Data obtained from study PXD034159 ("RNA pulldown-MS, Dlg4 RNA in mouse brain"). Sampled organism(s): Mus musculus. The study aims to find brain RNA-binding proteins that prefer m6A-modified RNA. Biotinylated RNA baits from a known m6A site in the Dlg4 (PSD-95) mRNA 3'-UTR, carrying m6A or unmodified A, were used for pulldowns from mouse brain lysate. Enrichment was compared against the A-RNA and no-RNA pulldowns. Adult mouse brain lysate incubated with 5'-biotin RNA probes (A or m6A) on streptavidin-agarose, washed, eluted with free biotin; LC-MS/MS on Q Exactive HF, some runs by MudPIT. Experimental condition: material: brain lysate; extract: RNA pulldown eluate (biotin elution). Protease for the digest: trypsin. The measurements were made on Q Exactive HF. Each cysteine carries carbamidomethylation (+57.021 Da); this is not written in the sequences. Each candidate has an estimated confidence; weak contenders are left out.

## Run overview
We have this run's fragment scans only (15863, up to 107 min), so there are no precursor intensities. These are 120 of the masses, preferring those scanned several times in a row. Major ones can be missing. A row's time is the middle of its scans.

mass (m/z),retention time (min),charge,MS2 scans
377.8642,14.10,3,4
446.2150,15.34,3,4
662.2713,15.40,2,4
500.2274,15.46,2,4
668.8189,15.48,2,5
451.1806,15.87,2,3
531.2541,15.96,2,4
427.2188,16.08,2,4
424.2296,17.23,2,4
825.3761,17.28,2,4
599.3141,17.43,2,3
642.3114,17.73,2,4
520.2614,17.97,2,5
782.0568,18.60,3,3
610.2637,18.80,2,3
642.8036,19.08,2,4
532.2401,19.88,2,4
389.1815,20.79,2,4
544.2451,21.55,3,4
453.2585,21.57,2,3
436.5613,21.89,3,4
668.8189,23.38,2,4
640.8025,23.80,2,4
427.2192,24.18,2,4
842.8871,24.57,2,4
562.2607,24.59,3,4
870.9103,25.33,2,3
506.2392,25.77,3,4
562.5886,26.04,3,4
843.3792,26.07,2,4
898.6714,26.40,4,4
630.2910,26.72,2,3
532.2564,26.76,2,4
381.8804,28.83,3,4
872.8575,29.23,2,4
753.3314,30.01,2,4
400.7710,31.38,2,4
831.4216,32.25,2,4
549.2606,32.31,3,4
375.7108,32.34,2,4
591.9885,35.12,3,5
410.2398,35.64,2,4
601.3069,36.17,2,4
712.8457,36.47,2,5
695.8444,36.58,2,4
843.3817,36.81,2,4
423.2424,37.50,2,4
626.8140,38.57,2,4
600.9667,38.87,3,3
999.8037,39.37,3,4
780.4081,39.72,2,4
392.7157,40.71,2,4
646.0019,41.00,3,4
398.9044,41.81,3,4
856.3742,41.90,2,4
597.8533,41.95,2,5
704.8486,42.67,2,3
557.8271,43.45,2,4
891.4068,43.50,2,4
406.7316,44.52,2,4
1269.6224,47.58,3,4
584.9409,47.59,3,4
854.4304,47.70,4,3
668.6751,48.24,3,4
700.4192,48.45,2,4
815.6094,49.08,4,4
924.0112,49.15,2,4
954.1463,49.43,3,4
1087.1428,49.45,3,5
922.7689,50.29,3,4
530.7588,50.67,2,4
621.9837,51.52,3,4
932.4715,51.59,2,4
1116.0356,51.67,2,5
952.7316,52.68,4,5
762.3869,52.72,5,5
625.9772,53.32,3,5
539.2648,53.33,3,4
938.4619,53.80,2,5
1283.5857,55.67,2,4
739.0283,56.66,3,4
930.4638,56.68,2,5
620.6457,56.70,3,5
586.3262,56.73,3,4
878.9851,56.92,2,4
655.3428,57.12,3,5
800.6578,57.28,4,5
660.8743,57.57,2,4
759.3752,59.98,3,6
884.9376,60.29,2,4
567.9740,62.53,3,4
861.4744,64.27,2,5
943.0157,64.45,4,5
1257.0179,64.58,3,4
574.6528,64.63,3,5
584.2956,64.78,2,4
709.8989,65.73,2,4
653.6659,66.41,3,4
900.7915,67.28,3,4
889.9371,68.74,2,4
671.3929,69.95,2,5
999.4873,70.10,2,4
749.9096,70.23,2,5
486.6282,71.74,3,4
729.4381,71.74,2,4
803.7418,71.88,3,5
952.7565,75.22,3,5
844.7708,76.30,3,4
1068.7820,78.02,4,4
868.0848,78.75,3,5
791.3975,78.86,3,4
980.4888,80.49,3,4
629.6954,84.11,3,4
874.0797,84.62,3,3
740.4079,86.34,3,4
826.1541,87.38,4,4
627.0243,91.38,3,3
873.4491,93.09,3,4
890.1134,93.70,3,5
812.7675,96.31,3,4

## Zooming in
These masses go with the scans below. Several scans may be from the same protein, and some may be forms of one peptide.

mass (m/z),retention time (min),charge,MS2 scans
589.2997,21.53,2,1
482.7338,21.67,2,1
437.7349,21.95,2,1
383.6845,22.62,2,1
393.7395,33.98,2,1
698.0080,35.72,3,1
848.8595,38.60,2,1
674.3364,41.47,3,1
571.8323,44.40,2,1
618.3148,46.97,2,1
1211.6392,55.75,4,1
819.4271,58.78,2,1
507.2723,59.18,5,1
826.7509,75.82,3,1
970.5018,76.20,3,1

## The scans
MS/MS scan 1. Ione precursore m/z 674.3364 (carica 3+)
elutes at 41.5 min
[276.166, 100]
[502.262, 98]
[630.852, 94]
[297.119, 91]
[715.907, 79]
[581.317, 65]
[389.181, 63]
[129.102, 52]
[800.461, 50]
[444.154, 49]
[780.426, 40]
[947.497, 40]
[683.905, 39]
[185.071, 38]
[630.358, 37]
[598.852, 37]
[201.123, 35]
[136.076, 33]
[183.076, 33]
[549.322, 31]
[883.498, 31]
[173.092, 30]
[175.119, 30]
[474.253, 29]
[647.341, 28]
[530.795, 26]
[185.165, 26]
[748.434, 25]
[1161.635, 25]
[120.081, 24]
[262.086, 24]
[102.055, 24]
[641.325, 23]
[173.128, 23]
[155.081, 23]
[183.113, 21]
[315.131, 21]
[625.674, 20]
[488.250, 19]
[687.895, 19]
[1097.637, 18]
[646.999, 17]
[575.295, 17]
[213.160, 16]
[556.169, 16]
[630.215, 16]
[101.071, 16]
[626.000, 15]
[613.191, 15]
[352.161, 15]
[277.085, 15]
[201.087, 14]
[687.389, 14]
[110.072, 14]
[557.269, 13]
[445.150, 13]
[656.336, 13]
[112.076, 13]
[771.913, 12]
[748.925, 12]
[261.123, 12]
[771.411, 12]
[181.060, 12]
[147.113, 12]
Suggested sequence: EANM(ox)EGIVTIM(ox)GLKPETR (0.99)
Source protein: Neural cell adhesion molecule 1 (Ncam1, P13595)
Marked peaks: y1 at 175.12; y2 at 276.17; y4 at 502.26; y5 at 630.36; y7 at 800.46; y8 at 947.50; y8(2+) at 474.25; y9(2+) at 530.80; y10 at 1161.64; y10(2+) at 581.32; y11(2+) at 630.85; y12(2+) at 687.39; y13(2+) at 715.91; y14(2+) at 780.43; b2 at 201.09; b3 at 315.13; y8-CH4SO at 883.50; y10-CH4SO at 1097.64; y10-CH4SO(2+) at 549.32; y11-CH4SO(2+) at 598.85; y13-CH4SO(2+) at 683.91; y14-NH3(2+) at 771.91; b2-H2O at 183.08; b3-H2O at 297.12; b4-H2O at 444.15; b6-H2O at 630.22; a1 at 102.06; a2 at 173.09; internal VT-CO at 173.13; internal VT-H2O at 183.11; internal IV-CO at 185.17; internal VT at 201.12; internal IV at 213.16; internal NM(ox) at 262.09; internal M(ox)E at 277.09; y12(2+) M+1 at 687.90

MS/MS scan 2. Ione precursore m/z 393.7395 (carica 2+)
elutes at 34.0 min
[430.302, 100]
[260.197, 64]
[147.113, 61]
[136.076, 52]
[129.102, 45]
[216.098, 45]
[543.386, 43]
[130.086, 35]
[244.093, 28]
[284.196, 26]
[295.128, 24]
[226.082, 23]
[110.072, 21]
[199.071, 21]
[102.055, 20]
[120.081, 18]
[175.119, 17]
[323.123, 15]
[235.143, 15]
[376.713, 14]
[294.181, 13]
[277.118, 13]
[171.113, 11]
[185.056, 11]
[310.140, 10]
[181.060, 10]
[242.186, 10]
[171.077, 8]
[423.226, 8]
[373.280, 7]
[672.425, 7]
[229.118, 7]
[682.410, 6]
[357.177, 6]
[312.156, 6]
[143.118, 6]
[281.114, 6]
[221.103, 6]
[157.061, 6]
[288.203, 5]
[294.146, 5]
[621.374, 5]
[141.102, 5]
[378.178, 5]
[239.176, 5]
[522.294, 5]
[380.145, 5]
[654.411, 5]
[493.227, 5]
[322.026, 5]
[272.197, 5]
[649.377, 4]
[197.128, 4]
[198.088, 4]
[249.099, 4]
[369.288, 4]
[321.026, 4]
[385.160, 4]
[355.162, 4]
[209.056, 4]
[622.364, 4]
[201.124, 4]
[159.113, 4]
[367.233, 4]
Suggested sequence: NEIGILK (0.99)
Source protein: CaM kinase-like vesicle-associated protein (Camkv, Q3UHL1)
Marked peaks: y1 at 147.11; y2 at 260.20; y3 at 373.28; y4 at 430.30; y5 at 543.39; y5(2+) at 272.20; y6 at 672.43; b2 at 244.09; b3 at 357.18; y1-H2O at 129.10; y1-NH3 at 130.09; y2-H2O at 242.19; y6-H2O at 654.41; b2-H2O at 226.08; a2 at 216.10; internal IG-CO at 143.12; internal IG at 171.11; internal IGI at 284.20; Imm-E at 102.06

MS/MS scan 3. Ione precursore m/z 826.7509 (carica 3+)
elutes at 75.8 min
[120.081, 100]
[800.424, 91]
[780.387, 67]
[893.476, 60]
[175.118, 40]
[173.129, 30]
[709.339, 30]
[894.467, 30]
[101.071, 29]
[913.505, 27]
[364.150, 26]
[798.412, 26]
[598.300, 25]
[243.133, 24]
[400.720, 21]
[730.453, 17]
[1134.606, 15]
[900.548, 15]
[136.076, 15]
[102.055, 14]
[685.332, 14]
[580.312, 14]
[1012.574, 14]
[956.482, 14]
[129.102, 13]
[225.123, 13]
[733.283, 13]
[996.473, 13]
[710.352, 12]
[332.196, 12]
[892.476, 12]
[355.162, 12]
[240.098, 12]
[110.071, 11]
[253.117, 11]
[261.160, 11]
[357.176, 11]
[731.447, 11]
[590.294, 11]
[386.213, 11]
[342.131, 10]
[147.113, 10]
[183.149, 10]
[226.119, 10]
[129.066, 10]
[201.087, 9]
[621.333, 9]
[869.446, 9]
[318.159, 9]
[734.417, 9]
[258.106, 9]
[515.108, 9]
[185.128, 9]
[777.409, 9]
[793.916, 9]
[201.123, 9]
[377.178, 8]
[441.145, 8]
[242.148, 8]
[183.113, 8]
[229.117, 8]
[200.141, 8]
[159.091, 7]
Suggested sequence: LENPQEWVGQVEISALSLM(ox)YR (0.90)
Source protein: OTU domain-containing protein 4 (Otud4, B2RRE7)
Marked peaks: y1 at 175.12; y4 at 598.30; y5 at 685.33; y6 at 798.41; y7 at 869.45; y8 at 956.48; b2 at 243.13; b3 at 357.18; b8 at 996.47; y5-CH4SO at 621.33; y6-CH4SO at 734.42; y10-CH4SO at 1134.61; b2-H2O at 225.12; Imm-Q at 101.07; Imm-E at 102.06; Imm-Y at 136.08; Imm-W at 159.09

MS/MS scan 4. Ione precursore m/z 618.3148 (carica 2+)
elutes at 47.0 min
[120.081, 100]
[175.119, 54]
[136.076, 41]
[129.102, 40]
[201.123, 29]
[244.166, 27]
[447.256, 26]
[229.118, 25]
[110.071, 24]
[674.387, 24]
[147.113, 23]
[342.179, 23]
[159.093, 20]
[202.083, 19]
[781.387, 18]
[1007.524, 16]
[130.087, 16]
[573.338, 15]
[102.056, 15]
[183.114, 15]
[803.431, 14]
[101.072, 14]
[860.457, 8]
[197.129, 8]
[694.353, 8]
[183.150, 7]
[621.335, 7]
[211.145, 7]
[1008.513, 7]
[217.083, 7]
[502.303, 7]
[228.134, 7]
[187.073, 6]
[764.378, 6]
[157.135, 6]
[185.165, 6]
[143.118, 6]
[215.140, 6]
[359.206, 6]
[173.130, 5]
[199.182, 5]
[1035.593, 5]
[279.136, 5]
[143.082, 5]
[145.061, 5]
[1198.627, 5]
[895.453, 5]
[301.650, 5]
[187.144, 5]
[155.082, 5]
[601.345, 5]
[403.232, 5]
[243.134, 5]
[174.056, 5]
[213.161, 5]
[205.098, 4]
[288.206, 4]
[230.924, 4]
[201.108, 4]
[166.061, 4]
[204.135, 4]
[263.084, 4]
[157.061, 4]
Suggested sequence: LDFGETAVLDR (0.99)
Source protein: Mitogen-activated protein kinase kinase kinase 5 (Map3k5, O35099)
Marked peaks: y1 at 175.12; y3 at 403.23; y4 at 502.30; y5 at 573.34; y6 at 674.39; y7 at 803.43; y8 at 860.46; y9 at 1007.52; b2 at 229.12; a2 at 201.12; Imm-E at 102.06; Imm-F at 120.08

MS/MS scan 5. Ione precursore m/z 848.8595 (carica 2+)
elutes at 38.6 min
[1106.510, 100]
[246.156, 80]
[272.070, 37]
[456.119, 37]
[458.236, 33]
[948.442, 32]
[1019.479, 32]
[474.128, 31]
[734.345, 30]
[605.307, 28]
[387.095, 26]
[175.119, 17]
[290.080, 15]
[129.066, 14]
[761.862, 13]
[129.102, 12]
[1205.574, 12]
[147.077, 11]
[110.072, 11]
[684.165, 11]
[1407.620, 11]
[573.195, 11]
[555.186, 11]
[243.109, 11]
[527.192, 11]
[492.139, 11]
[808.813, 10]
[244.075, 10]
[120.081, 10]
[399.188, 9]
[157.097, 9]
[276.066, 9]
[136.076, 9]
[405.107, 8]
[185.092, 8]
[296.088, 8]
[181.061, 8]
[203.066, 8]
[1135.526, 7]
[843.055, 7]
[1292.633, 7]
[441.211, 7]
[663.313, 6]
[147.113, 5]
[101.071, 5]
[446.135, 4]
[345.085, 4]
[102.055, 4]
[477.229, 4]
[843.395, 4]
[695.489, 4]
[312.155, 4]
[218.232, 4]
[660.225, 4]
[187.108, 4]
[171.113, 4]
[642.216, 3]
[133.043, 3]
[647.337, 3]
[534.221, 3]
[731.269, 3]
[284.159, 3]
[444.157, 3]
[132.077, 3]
Suggested sequence: ECDSVSAVDEFPDAR (0.99)
Source protein: OTU domain-containing protein 4 (Otud4, B2RRE7)
Marked peaks: y1 at 175.12; y2 at 246.16; y4 at 458.24; y5 at 605.31; y6 at 734.35; y8 at 948.44; y9 at 1019.48; y10 at 1106.51; y11 at 1205.57; b2 at 290.08; b3 at 405.11; b4 at 492.14; y4-NH3 at 441.21; b2-H2O at 272.07; b3-H2O at 387.10; b4-H2O at 474.13; b5-H2O at 573.20; b6-H2O at 660.23; b7-H2O at 731.27; a1 at 102.06; internal AV at 171.11; internal SV at 187.11; internal DS at 203.07; internal CD at 276.07; Imm-F at 120.08; Imm-C(cam) at 133.04
Likely co-fragmented peptide: SPVDYGTSAGVWSQDK, charge 2, m/z 848.89; its peaks: y1 at 147.11; b2 at 185.09; b3 at 284.16; b4 at 399.19; y4 at 477.23; y5 at 663.31

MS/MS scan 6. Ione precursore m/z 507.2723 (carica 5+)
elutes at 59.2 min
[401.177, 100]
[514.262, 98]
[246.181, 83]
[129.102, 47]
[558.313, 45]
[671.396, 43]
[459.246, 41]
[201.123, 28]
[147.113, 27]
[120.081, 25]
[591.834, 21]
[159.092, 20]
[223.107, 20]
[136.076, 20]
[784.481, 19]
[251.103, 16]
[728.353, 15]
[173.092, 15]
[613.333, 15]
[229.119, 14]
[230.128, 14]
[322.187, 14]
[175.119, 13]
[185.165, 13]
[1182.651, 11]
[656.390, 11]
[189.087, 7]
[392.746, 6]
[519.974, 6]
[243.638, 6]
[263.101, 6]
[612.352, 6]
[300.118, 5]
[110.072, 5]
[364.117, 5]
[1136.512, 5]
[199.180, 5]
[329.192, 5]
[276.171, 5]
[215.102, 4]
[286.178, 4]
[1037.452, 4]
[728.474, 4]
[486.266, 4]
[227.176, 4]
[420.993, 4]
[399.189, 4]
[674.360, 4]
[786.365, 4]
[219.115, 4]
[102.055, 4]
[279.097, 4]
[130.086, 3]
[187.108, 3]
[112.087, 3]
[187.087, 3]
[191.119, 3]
Suggested sequence: REDIVDTM(ox)VFKPSDVLLVHFR (0.99)
Source protein: Ataxin-2-like protein (Atxn2l, Q7TQH0)
Marked peaks: y1 at 175.12; y2 at 322.19; y3 at 459.25; y3(2+) at 230.13; y4 at 558.31; y5 at 671.40; y6 at 784.48; y6(2+) at 392.75; y10 at 1182.65; y10(2+) at 591.83; b3 at 401.18; b4 at 514.26; b5 at 613.33; b6 at 728.35; a4 at 486.27; internal VD-CO at 187.11; internal LL-CO at 199.18; internal DI-CO at 201.12; internal VD at 215.10; internal LL at 227.18; internal DI at 229.12; internal FK at 276.17; internal PSD at 300.12; internal DTM(ox) at 364.12; internal PSDV at 399.19; Imm-E at 102.06; Imm-H at 110.07; Imm-R-NH3 at 112.09; Imm-F at 120.08

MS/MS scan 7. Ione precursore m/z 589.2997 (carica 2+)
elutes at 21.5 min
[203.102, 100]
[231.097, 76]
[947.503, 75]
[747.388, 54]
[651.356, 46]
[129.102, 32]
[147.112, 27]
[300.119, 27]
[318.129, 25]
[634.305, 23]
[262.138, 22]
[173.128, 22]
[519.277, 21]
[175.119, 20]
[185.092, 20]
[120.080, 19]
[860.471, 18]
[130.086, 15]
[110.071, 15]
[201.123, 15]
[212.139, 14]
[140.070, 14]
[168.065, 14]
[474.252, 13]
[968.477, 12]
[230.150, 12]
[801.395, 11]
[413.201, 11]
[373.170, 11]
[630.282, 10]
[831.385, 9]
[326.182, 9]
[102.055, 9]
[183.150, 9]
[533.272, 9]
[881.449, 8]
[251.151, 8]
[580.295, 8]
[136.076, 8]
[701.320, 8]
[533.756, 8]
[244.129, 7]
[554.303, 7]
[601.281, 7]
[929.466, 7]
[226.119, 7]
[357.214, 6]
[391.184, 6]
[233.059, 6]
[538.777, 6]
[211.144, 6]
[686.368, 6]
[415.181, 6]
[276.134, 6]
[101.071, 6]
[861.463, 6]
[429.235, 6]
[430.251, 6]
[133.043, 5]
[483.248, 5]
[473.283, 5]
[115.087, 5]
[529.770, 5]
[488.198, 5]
Suggested sequence: TESILDKEDK (0.99)
Source protein: Ataxin-2-like protein (Atxn2l, Q7TQH0)
Marked peaks: y1 at 147.11; y2 at 262.14; y3 at 391.18; y4 at 519.28; y5 at 634.31; y6 at 747.39; y7 at 860.47; y8 at 947.50; y8(2+) at 474.25; y9(2+) at 538.78; b2 at 231.10; b3 at 318.13; y1-H2O at 129.10; y1-NH3 at 130.09; y2-H2O at 244.13; y3-H2O at 373.17; y9-H2O(2+) at 529.77; b3-H2O at 300.12; b4-H2O at 413.20; a2 at 203.10; prec-H2O(2+) at 580.30; internal SI-CO at 173.13; internal SI at 201.12; internal LDK at 357.21; internal SILD at 429.24; internal DKED at 488.20; Imm-E at 102.06

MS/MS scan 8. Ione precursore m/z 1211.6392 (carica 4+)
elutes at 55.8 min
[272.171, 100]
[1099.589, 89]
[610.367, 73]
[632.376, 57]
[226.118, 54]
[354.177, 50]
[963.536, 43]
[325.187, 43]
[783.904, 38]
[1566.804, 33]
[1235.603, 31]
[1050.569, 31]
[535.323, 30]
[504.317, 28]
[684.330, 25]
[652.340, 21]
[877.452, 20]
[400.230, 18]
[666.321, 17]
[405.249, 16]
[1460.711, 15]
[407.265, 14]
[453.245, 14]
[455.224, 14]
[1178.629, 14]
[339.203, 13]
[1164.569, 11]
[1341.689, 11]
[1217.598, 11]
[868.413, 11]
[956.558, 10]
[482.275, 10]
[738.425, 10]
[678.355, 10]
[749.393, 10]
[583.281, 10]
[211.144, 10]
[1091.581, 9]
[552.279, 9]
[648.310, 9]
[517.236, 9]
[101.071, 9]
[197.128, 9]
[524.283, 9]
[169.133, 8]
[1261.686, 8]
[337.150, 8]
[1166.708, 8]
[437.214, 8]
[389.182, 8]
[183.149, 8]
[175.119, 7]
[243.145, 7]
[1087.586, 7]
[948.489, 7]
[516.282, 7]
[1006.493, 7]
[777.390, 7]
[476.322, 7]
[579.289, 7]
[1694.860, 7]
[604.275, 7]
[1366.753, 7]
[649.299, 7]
Suggested sequence: unassigned

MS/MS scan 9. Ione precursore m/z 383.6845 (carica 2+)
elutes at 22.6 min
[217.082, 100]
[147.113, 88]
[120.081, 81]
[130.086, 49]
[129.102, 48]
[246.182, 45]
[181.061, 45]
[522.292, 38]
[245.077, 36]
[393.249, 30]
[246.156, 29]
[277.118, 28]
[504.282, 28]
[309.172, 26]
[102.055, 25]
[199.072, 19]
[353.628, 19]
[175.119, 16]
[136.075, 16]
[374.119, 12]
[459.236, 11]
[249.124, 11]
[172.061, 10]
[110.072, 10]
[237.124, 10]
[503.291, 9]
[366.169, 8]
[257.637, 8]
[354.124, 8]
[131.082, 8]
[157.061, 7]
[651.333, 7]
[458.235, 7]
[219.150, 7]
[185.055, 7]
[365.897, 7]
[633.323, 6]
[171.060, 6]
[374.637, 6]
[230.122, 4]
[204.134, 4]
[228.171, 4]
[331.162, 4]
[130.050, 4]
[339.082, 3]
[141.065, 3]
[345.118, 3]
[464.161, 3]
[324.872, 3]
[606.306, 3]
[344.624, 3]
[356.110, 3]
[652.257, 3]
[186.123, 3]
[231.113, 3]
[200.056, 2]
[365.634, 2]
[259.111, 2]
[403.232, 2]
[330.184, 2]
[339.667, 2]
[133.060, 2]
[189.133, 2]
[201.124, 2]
Suggested sequence: not identified

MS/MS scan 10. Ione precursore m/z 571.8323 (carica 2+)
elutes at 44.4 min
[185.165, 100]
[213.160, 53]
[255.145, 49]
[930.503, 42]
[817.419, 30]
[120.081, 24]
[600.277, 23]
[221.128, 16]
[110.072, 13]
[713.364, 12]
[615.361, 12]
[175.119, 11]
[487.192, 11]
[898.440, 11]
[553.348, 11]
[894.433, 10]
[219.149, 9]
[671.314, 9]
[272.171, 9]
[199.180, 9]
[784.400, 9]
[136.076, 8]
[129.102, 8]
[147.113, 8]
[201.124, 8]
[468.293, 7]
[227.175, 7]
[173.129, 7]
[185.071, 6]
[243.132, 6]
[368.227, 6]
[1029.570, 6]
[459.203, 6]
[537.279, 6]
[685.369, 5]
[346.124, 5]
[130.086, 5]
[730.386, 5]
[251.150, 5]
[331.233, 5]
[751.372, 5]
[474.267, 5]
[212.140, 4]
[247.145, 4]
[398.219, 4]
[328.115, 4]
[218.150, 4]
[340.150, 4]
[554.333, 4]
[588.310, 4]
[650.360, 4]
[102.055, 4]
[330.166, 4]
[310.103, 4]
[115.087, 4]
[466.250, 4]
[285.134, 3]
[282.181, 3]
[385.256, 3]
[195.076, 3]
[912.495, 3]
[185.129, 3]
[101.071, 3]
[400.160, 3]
Suggested sequence: IVISDFHLAK (0.99)
Source protein: CaM kinase-like vesicle-associated protein (Camkv, Q3UHL1)
Marked peaks: y1 at 147.11; y2 at 218.15; y3 at 331.23; y4 at 468.29; y5 at 615.36; y6 at 730.39; y7 at 817.42; y8 at 930.50; y9 at 1029.57; b2 at 213.16; y1-H2O at 129.10; y1-NH3 at 130.09; y2-NH3 at 201.12; y6-NH3 at 713.36; y8-H2O at 912.50; a2 at 185.17; internal LA at 185.13; internal HL at 251.15; internal FH at 285.13; internal FHL at 398.22; internal DFH at 400.16; internal SDFH at 487.19; Imm-H at 110.07; Imm-F at 120.08
Likely co-fragmented peptide: VFFYNPTTR, charge 2, m/z 572.79; its peaks: y1 at 175.12; b2 at 247.15; y4 at 474.27; y5 at 588.31; b5 at 671.31; y6 at 751.37; y7 at 898.44

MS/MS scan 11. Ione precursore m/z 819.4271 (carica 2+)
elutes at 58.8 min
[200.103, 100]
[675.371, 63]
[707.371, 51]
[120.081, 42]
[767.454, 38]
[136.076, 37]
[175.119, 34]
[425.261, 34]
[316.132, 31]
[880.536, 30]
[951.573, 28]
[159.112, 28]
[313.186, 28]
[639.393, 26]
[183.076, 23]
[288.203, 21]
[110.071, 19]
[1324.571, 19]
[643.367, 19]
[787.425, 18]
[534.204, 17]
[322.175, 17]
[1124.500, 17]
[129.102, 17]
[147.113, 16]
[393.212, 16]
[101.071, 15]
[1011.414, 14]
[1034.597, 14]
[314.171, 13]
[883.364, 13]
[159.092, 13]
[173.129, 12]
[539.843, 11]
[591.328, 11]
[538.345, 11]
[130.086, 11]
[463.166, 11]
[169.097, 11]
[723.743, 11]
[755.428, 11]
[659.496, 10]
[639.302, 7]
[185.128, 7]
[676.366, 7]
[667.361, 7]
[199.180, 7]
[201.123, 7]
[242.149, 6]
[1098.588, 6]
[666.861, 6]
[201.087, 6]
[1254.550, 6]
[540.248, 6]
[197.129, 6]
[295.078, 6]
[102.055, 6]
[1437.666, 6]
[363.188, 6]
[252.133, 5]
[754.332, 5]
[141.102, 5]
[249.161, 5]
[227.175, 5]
Suggested sequence: (pyro)-QLPAM(ox)M(ox)ALQTLHLR (0.99)
Source protein: Protein flightless-1 homolog (Flii, Q9JJ28)
Marked peaks: y1 at 175.12; y2 at 288.20; y3 at 425.26; y4 at 538.35; y5 at 639.39; y6 at 767.45; y7 at 880.54; y8 at 951.57; y12(2+) at 707.37; b3 at 322.18; b4 at 393.21; b5 at 540.25; y12-CH4SO(2+) at 675.37; a2 at 197.13; prec-CH4SO(2+) at 787.43; internal ALQ at 313.19; internal PAM(ox) at 316.13; internal PAM(ox)M(ox) at 463.17; internal PAM(ox)M(ox)A at 534.20; Imm-Q at 101.07; Imm-H at 110.07

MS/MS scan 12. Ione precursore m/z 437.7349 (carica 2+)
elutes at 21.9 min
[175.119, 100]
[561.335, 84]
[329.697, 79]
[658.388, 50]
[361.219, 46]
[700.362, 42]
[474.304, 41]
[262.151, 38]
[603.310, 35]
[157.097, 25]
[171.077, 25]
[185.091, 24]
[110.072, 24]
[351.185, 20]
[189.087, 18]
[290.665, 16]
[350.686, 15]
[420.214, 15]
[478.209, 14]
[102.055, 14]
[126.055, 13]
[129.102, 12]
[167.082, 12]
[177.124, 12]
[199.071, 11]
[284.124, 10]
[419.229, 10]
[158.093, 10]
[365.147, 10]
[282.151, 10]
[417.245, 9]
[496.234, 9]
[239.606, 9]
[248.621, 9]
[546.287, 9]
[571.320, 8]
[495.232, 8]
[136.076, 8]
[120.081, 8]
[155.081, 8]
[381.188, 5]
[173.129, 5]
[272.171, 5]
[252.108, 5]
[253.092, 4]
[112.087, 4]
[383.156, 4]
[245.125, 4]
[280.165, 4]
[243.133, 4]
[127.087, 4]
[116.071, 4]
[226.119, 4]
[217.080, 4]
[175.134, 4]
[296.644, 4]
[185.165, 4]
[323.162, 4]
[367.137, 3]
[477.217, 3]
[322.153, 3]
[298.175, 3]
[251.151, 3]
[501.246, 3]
Suggested sequence: ESPSLVSR (0.99)
Source protein: Ataxin-2-like protein (Atxn2l, Q7TQH0)
Marked peaks: y1 at 175.12; y2 at 262.15; y3 at 361.22; y4 at 474.30; y5 at 561.34; y6 at 658.39; y6(2+) at 329.70; b2 at 217.08; y1-NH3 at 158.09; y2-NH3 at 245.13; b2-H2O at 199.07; b4-H2O at 383.16; b5-H2O at 496.23; a1 at 102.06; a2 at 189.09; internal SP-CO at 157.10; internal SP-H2O at 167.08; internal SP at 185.09; internal PSL-H2O at 280.17; internal PSL at 298.18; Imm-R-NH3 at 112.09
Likely co-fragmented peptide: KDHNIPGELER, charge 3, m/z 436.56; its peaks: b3 at 381.19; y3 at 417.25; b4 at 495.23; y4 at 546.29; y5 at 603.31; y6 at 700.36

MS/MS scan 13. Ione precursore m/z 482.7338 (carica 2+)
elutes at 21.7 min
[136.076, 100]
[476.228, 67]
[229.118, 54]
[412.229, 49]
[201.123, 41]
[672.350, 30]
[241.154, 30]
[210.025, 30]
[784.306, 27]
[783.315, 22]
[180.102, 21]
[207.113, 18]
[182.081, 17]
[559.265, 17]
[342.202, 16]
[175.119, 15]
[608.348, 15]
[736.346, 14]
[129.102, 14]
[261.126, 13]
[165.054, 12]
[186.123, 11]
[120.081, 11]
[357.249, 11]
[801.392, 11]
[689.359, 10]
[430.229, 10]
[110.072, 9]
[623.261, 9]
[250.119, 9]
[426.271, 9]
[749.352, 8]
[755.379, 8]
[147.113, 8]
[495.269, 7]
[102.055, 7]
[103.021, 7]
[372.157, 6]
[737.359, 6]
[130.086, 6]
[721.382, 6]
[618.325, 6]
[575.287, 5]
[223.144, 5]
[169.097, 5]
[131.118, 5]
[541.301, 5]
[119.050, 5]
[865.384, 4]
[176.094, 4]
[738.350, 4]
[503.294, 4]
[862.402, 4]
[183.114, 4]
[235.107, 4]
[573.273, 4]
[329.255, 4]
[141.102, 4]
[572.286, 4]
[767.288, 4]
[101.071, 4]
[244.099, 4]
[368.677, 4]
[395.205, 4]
Suggested sequence: VELM(ox)PGM(ox)R (0.99)
Source protein: Protein flightless-1 homolog (Flii, Q9JJ28)
Marked peaks: y1 at 175.12; y4 at 476.23; y5 at 623.26; y6 at 736.35; y6(2+) at 368.68; y7 at 865.38; b2 at 229.12; b3 at 342.20; y4-CH4SO at 412.23; y5-CH4SO at 559.27; y6-CH4SO at 672.35; y7-CH4SO at 801.39; a2 at 201.12; Imm-E at 102.06

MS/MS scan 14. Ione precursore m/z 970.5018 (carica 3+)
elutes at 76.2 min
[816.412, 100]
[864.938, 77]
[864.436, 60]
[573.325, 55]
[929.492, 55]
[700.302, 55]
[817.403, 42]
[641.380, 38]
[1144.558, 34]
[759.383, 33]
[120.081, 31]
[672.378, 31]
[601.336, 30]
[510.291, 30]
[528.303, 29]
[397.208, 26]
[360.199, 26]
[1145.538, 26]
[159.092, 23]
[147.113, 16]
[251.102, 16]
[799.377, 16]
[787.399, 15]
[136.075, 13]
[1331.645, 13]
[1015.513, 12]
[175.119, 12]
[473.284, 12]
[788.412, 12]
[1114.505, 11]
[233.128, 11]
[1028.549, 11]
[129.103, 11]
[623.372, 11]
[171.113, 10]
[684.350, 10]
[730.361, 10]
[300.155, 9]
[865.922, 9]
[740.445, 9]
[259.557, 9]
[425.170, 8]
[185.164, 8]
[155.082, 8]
Suggested sequence: AEITLLVQGQEPPGFWDVLGGEPSEIK (0.90)
Source protein: Protein flightless-1 homolog (Flii, Q9JJ28)
Marked peaks: y1 at 147.11; y5 at 573.33; y7 at 759.38; y8 at 816.41; y9 at 929.49; y10 at 1028.55; y16(2+) at 864.44; b5 at 528.30; b6 at 641.38; b7 at 740.45; y1-H2O at 129.10; y6-H2O at 684.35; y8-NH3 at 799.38; y13-NH3(2+) at 730.36; b4-H2O at 397.21; b5-H2O at 510.29; b6-H2O at 623.37; internal PG at 155.08; internal LG at 171.11; Imm-F at 120.08; Imm-W at 159.09; y16(2+) M+1 at 864.94

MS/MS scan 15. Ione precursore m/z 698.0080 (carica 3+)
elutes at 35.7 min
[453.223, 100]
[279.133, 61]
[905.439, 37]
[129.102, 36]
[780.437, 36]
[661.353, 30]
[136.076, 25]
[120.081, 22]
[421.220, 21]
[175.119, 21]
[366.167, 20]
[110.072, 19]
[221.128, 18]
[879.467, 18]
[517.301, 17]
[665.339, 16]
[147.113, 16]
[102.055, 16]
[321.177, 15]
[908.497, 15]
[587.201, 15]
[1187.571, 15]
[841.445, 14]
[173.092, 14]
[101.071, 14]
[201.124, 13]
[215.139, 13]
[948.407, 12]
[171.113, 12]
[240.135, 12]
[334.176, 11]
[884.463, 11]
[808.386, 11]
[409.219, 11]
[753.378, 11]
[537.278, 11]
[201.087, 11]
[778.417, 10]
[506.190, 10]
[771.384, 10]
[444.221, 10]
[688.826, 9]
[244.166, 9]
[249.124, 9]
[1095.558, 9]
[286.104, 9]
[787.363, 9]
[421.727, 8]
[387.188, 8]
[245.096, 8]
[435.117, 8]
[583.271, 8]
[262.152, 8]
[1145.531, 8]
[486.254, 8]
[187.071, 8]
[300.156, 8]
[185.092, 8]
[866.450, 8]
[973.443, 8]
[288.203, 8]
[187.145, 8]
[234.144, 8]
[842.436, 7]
Suggested sequence: EKEVDGLLTSDPM(ox)GSPVSSK (0.99)
Source protein: Ataxin-2-like protein (Atxn2l, Q7TQH0)
Marked peaks: y1 at 147.11; y2 at 234.14; y3 at 321.18; y5 at 517.30; y7 at 661.35; y8 at 808.39; y9 at 905.44; y9(2+) at 453.22; b3 at 387.19; b4 at 486.25; b7 at 771.38; b8 at 884.46; b11 at 1187.57; b19(2+) at 973.44; y1-H2O at 129.10; y9-CH4SO at 841.45; y9-H2O(2+) at 444.22; b2-H2O at 240.14; b3-H2O(2+) at 185.09; b5-H2O at 583.27; b7-H2O at 753.38; b8-H2O at 866.45; a1 at 102.06
Likely co-fragmented peptide: LGESQTLQQFSR, charge 2, m/z 697.36; its peaks: b2 at 171.11; y1 at 175.12; y2 at 262.15; b3 at 300.16; y3 at 409.22; y4 at 537.28; y5 at 665.34; y6 at 778.42; y7 at 879.47

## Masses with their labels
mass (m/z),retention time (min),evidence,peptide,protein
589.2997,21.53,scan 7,TESILDKEDK,Atxn2l
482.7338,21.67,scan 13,VELM(ox)PGM(ox)R,Flii
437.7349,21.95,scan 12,ESPSLVSR,Atxn2l
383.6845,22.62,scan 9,unlabelled,-
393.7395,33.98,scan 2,NEIGILK,Camkv
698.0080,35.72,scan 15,EKEVDGLLTSDPM(ox)GSPVSSK,Atxn2l
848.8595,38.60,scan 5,ECDSVSAVDEFPDAR,Otud4
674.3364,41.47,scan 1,EANM(ox)EGIVTIM(ox)GLKPETR,Ncam1
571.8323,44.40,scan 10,IVISDFHLAK,Camkv
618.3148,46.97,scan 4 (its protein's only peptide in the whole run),LDFGETAVLDR,Map3k5 (rests on one peptide)
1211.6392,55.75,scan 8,unlabelled,-
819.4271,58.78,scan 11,(pyro)-QLPAM(ox)M(ox)ALQTLHLR,Flii
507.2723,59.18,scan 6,REDIVDTM(ox)VFKPSDVLLVHFR,Atxn2l
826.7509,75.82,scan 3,LENPQEWVGQVEISALSLM(ox)YR,Otud4
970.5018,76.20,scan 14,AEITLLVQGQEPPGFWDVLGGEPSEIK,Flii

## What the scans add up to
- Scans 2 and 10: 2 peptides of CaM kinase-like vesicle-associated protein (Camkv, Q3UHL1). These scans cover residues 69-75 and 162-171 of its 512 residues.
- Scans 3 and 5: 2 peptides of OTU domain-containing protein 4 (Otud4, B2RRE7). These scans cover residues 94-114 and 897-911 of its 1107 residues.
- Scans 6, 7, 12 and 15: 4 peptides of Ataxin-2-like protein (Atxn2l, Q7TQH0). These scans cover residues 174-194, 336-343 and 583-612 of its 1049 residues.
- Scans 11, 13 and 14: 3 peptides of Protein flightless-1 homolog (Flii, Q9JJ28). These scans cover residues 193-206, 688-714 and 757-764 of its 1271 residues.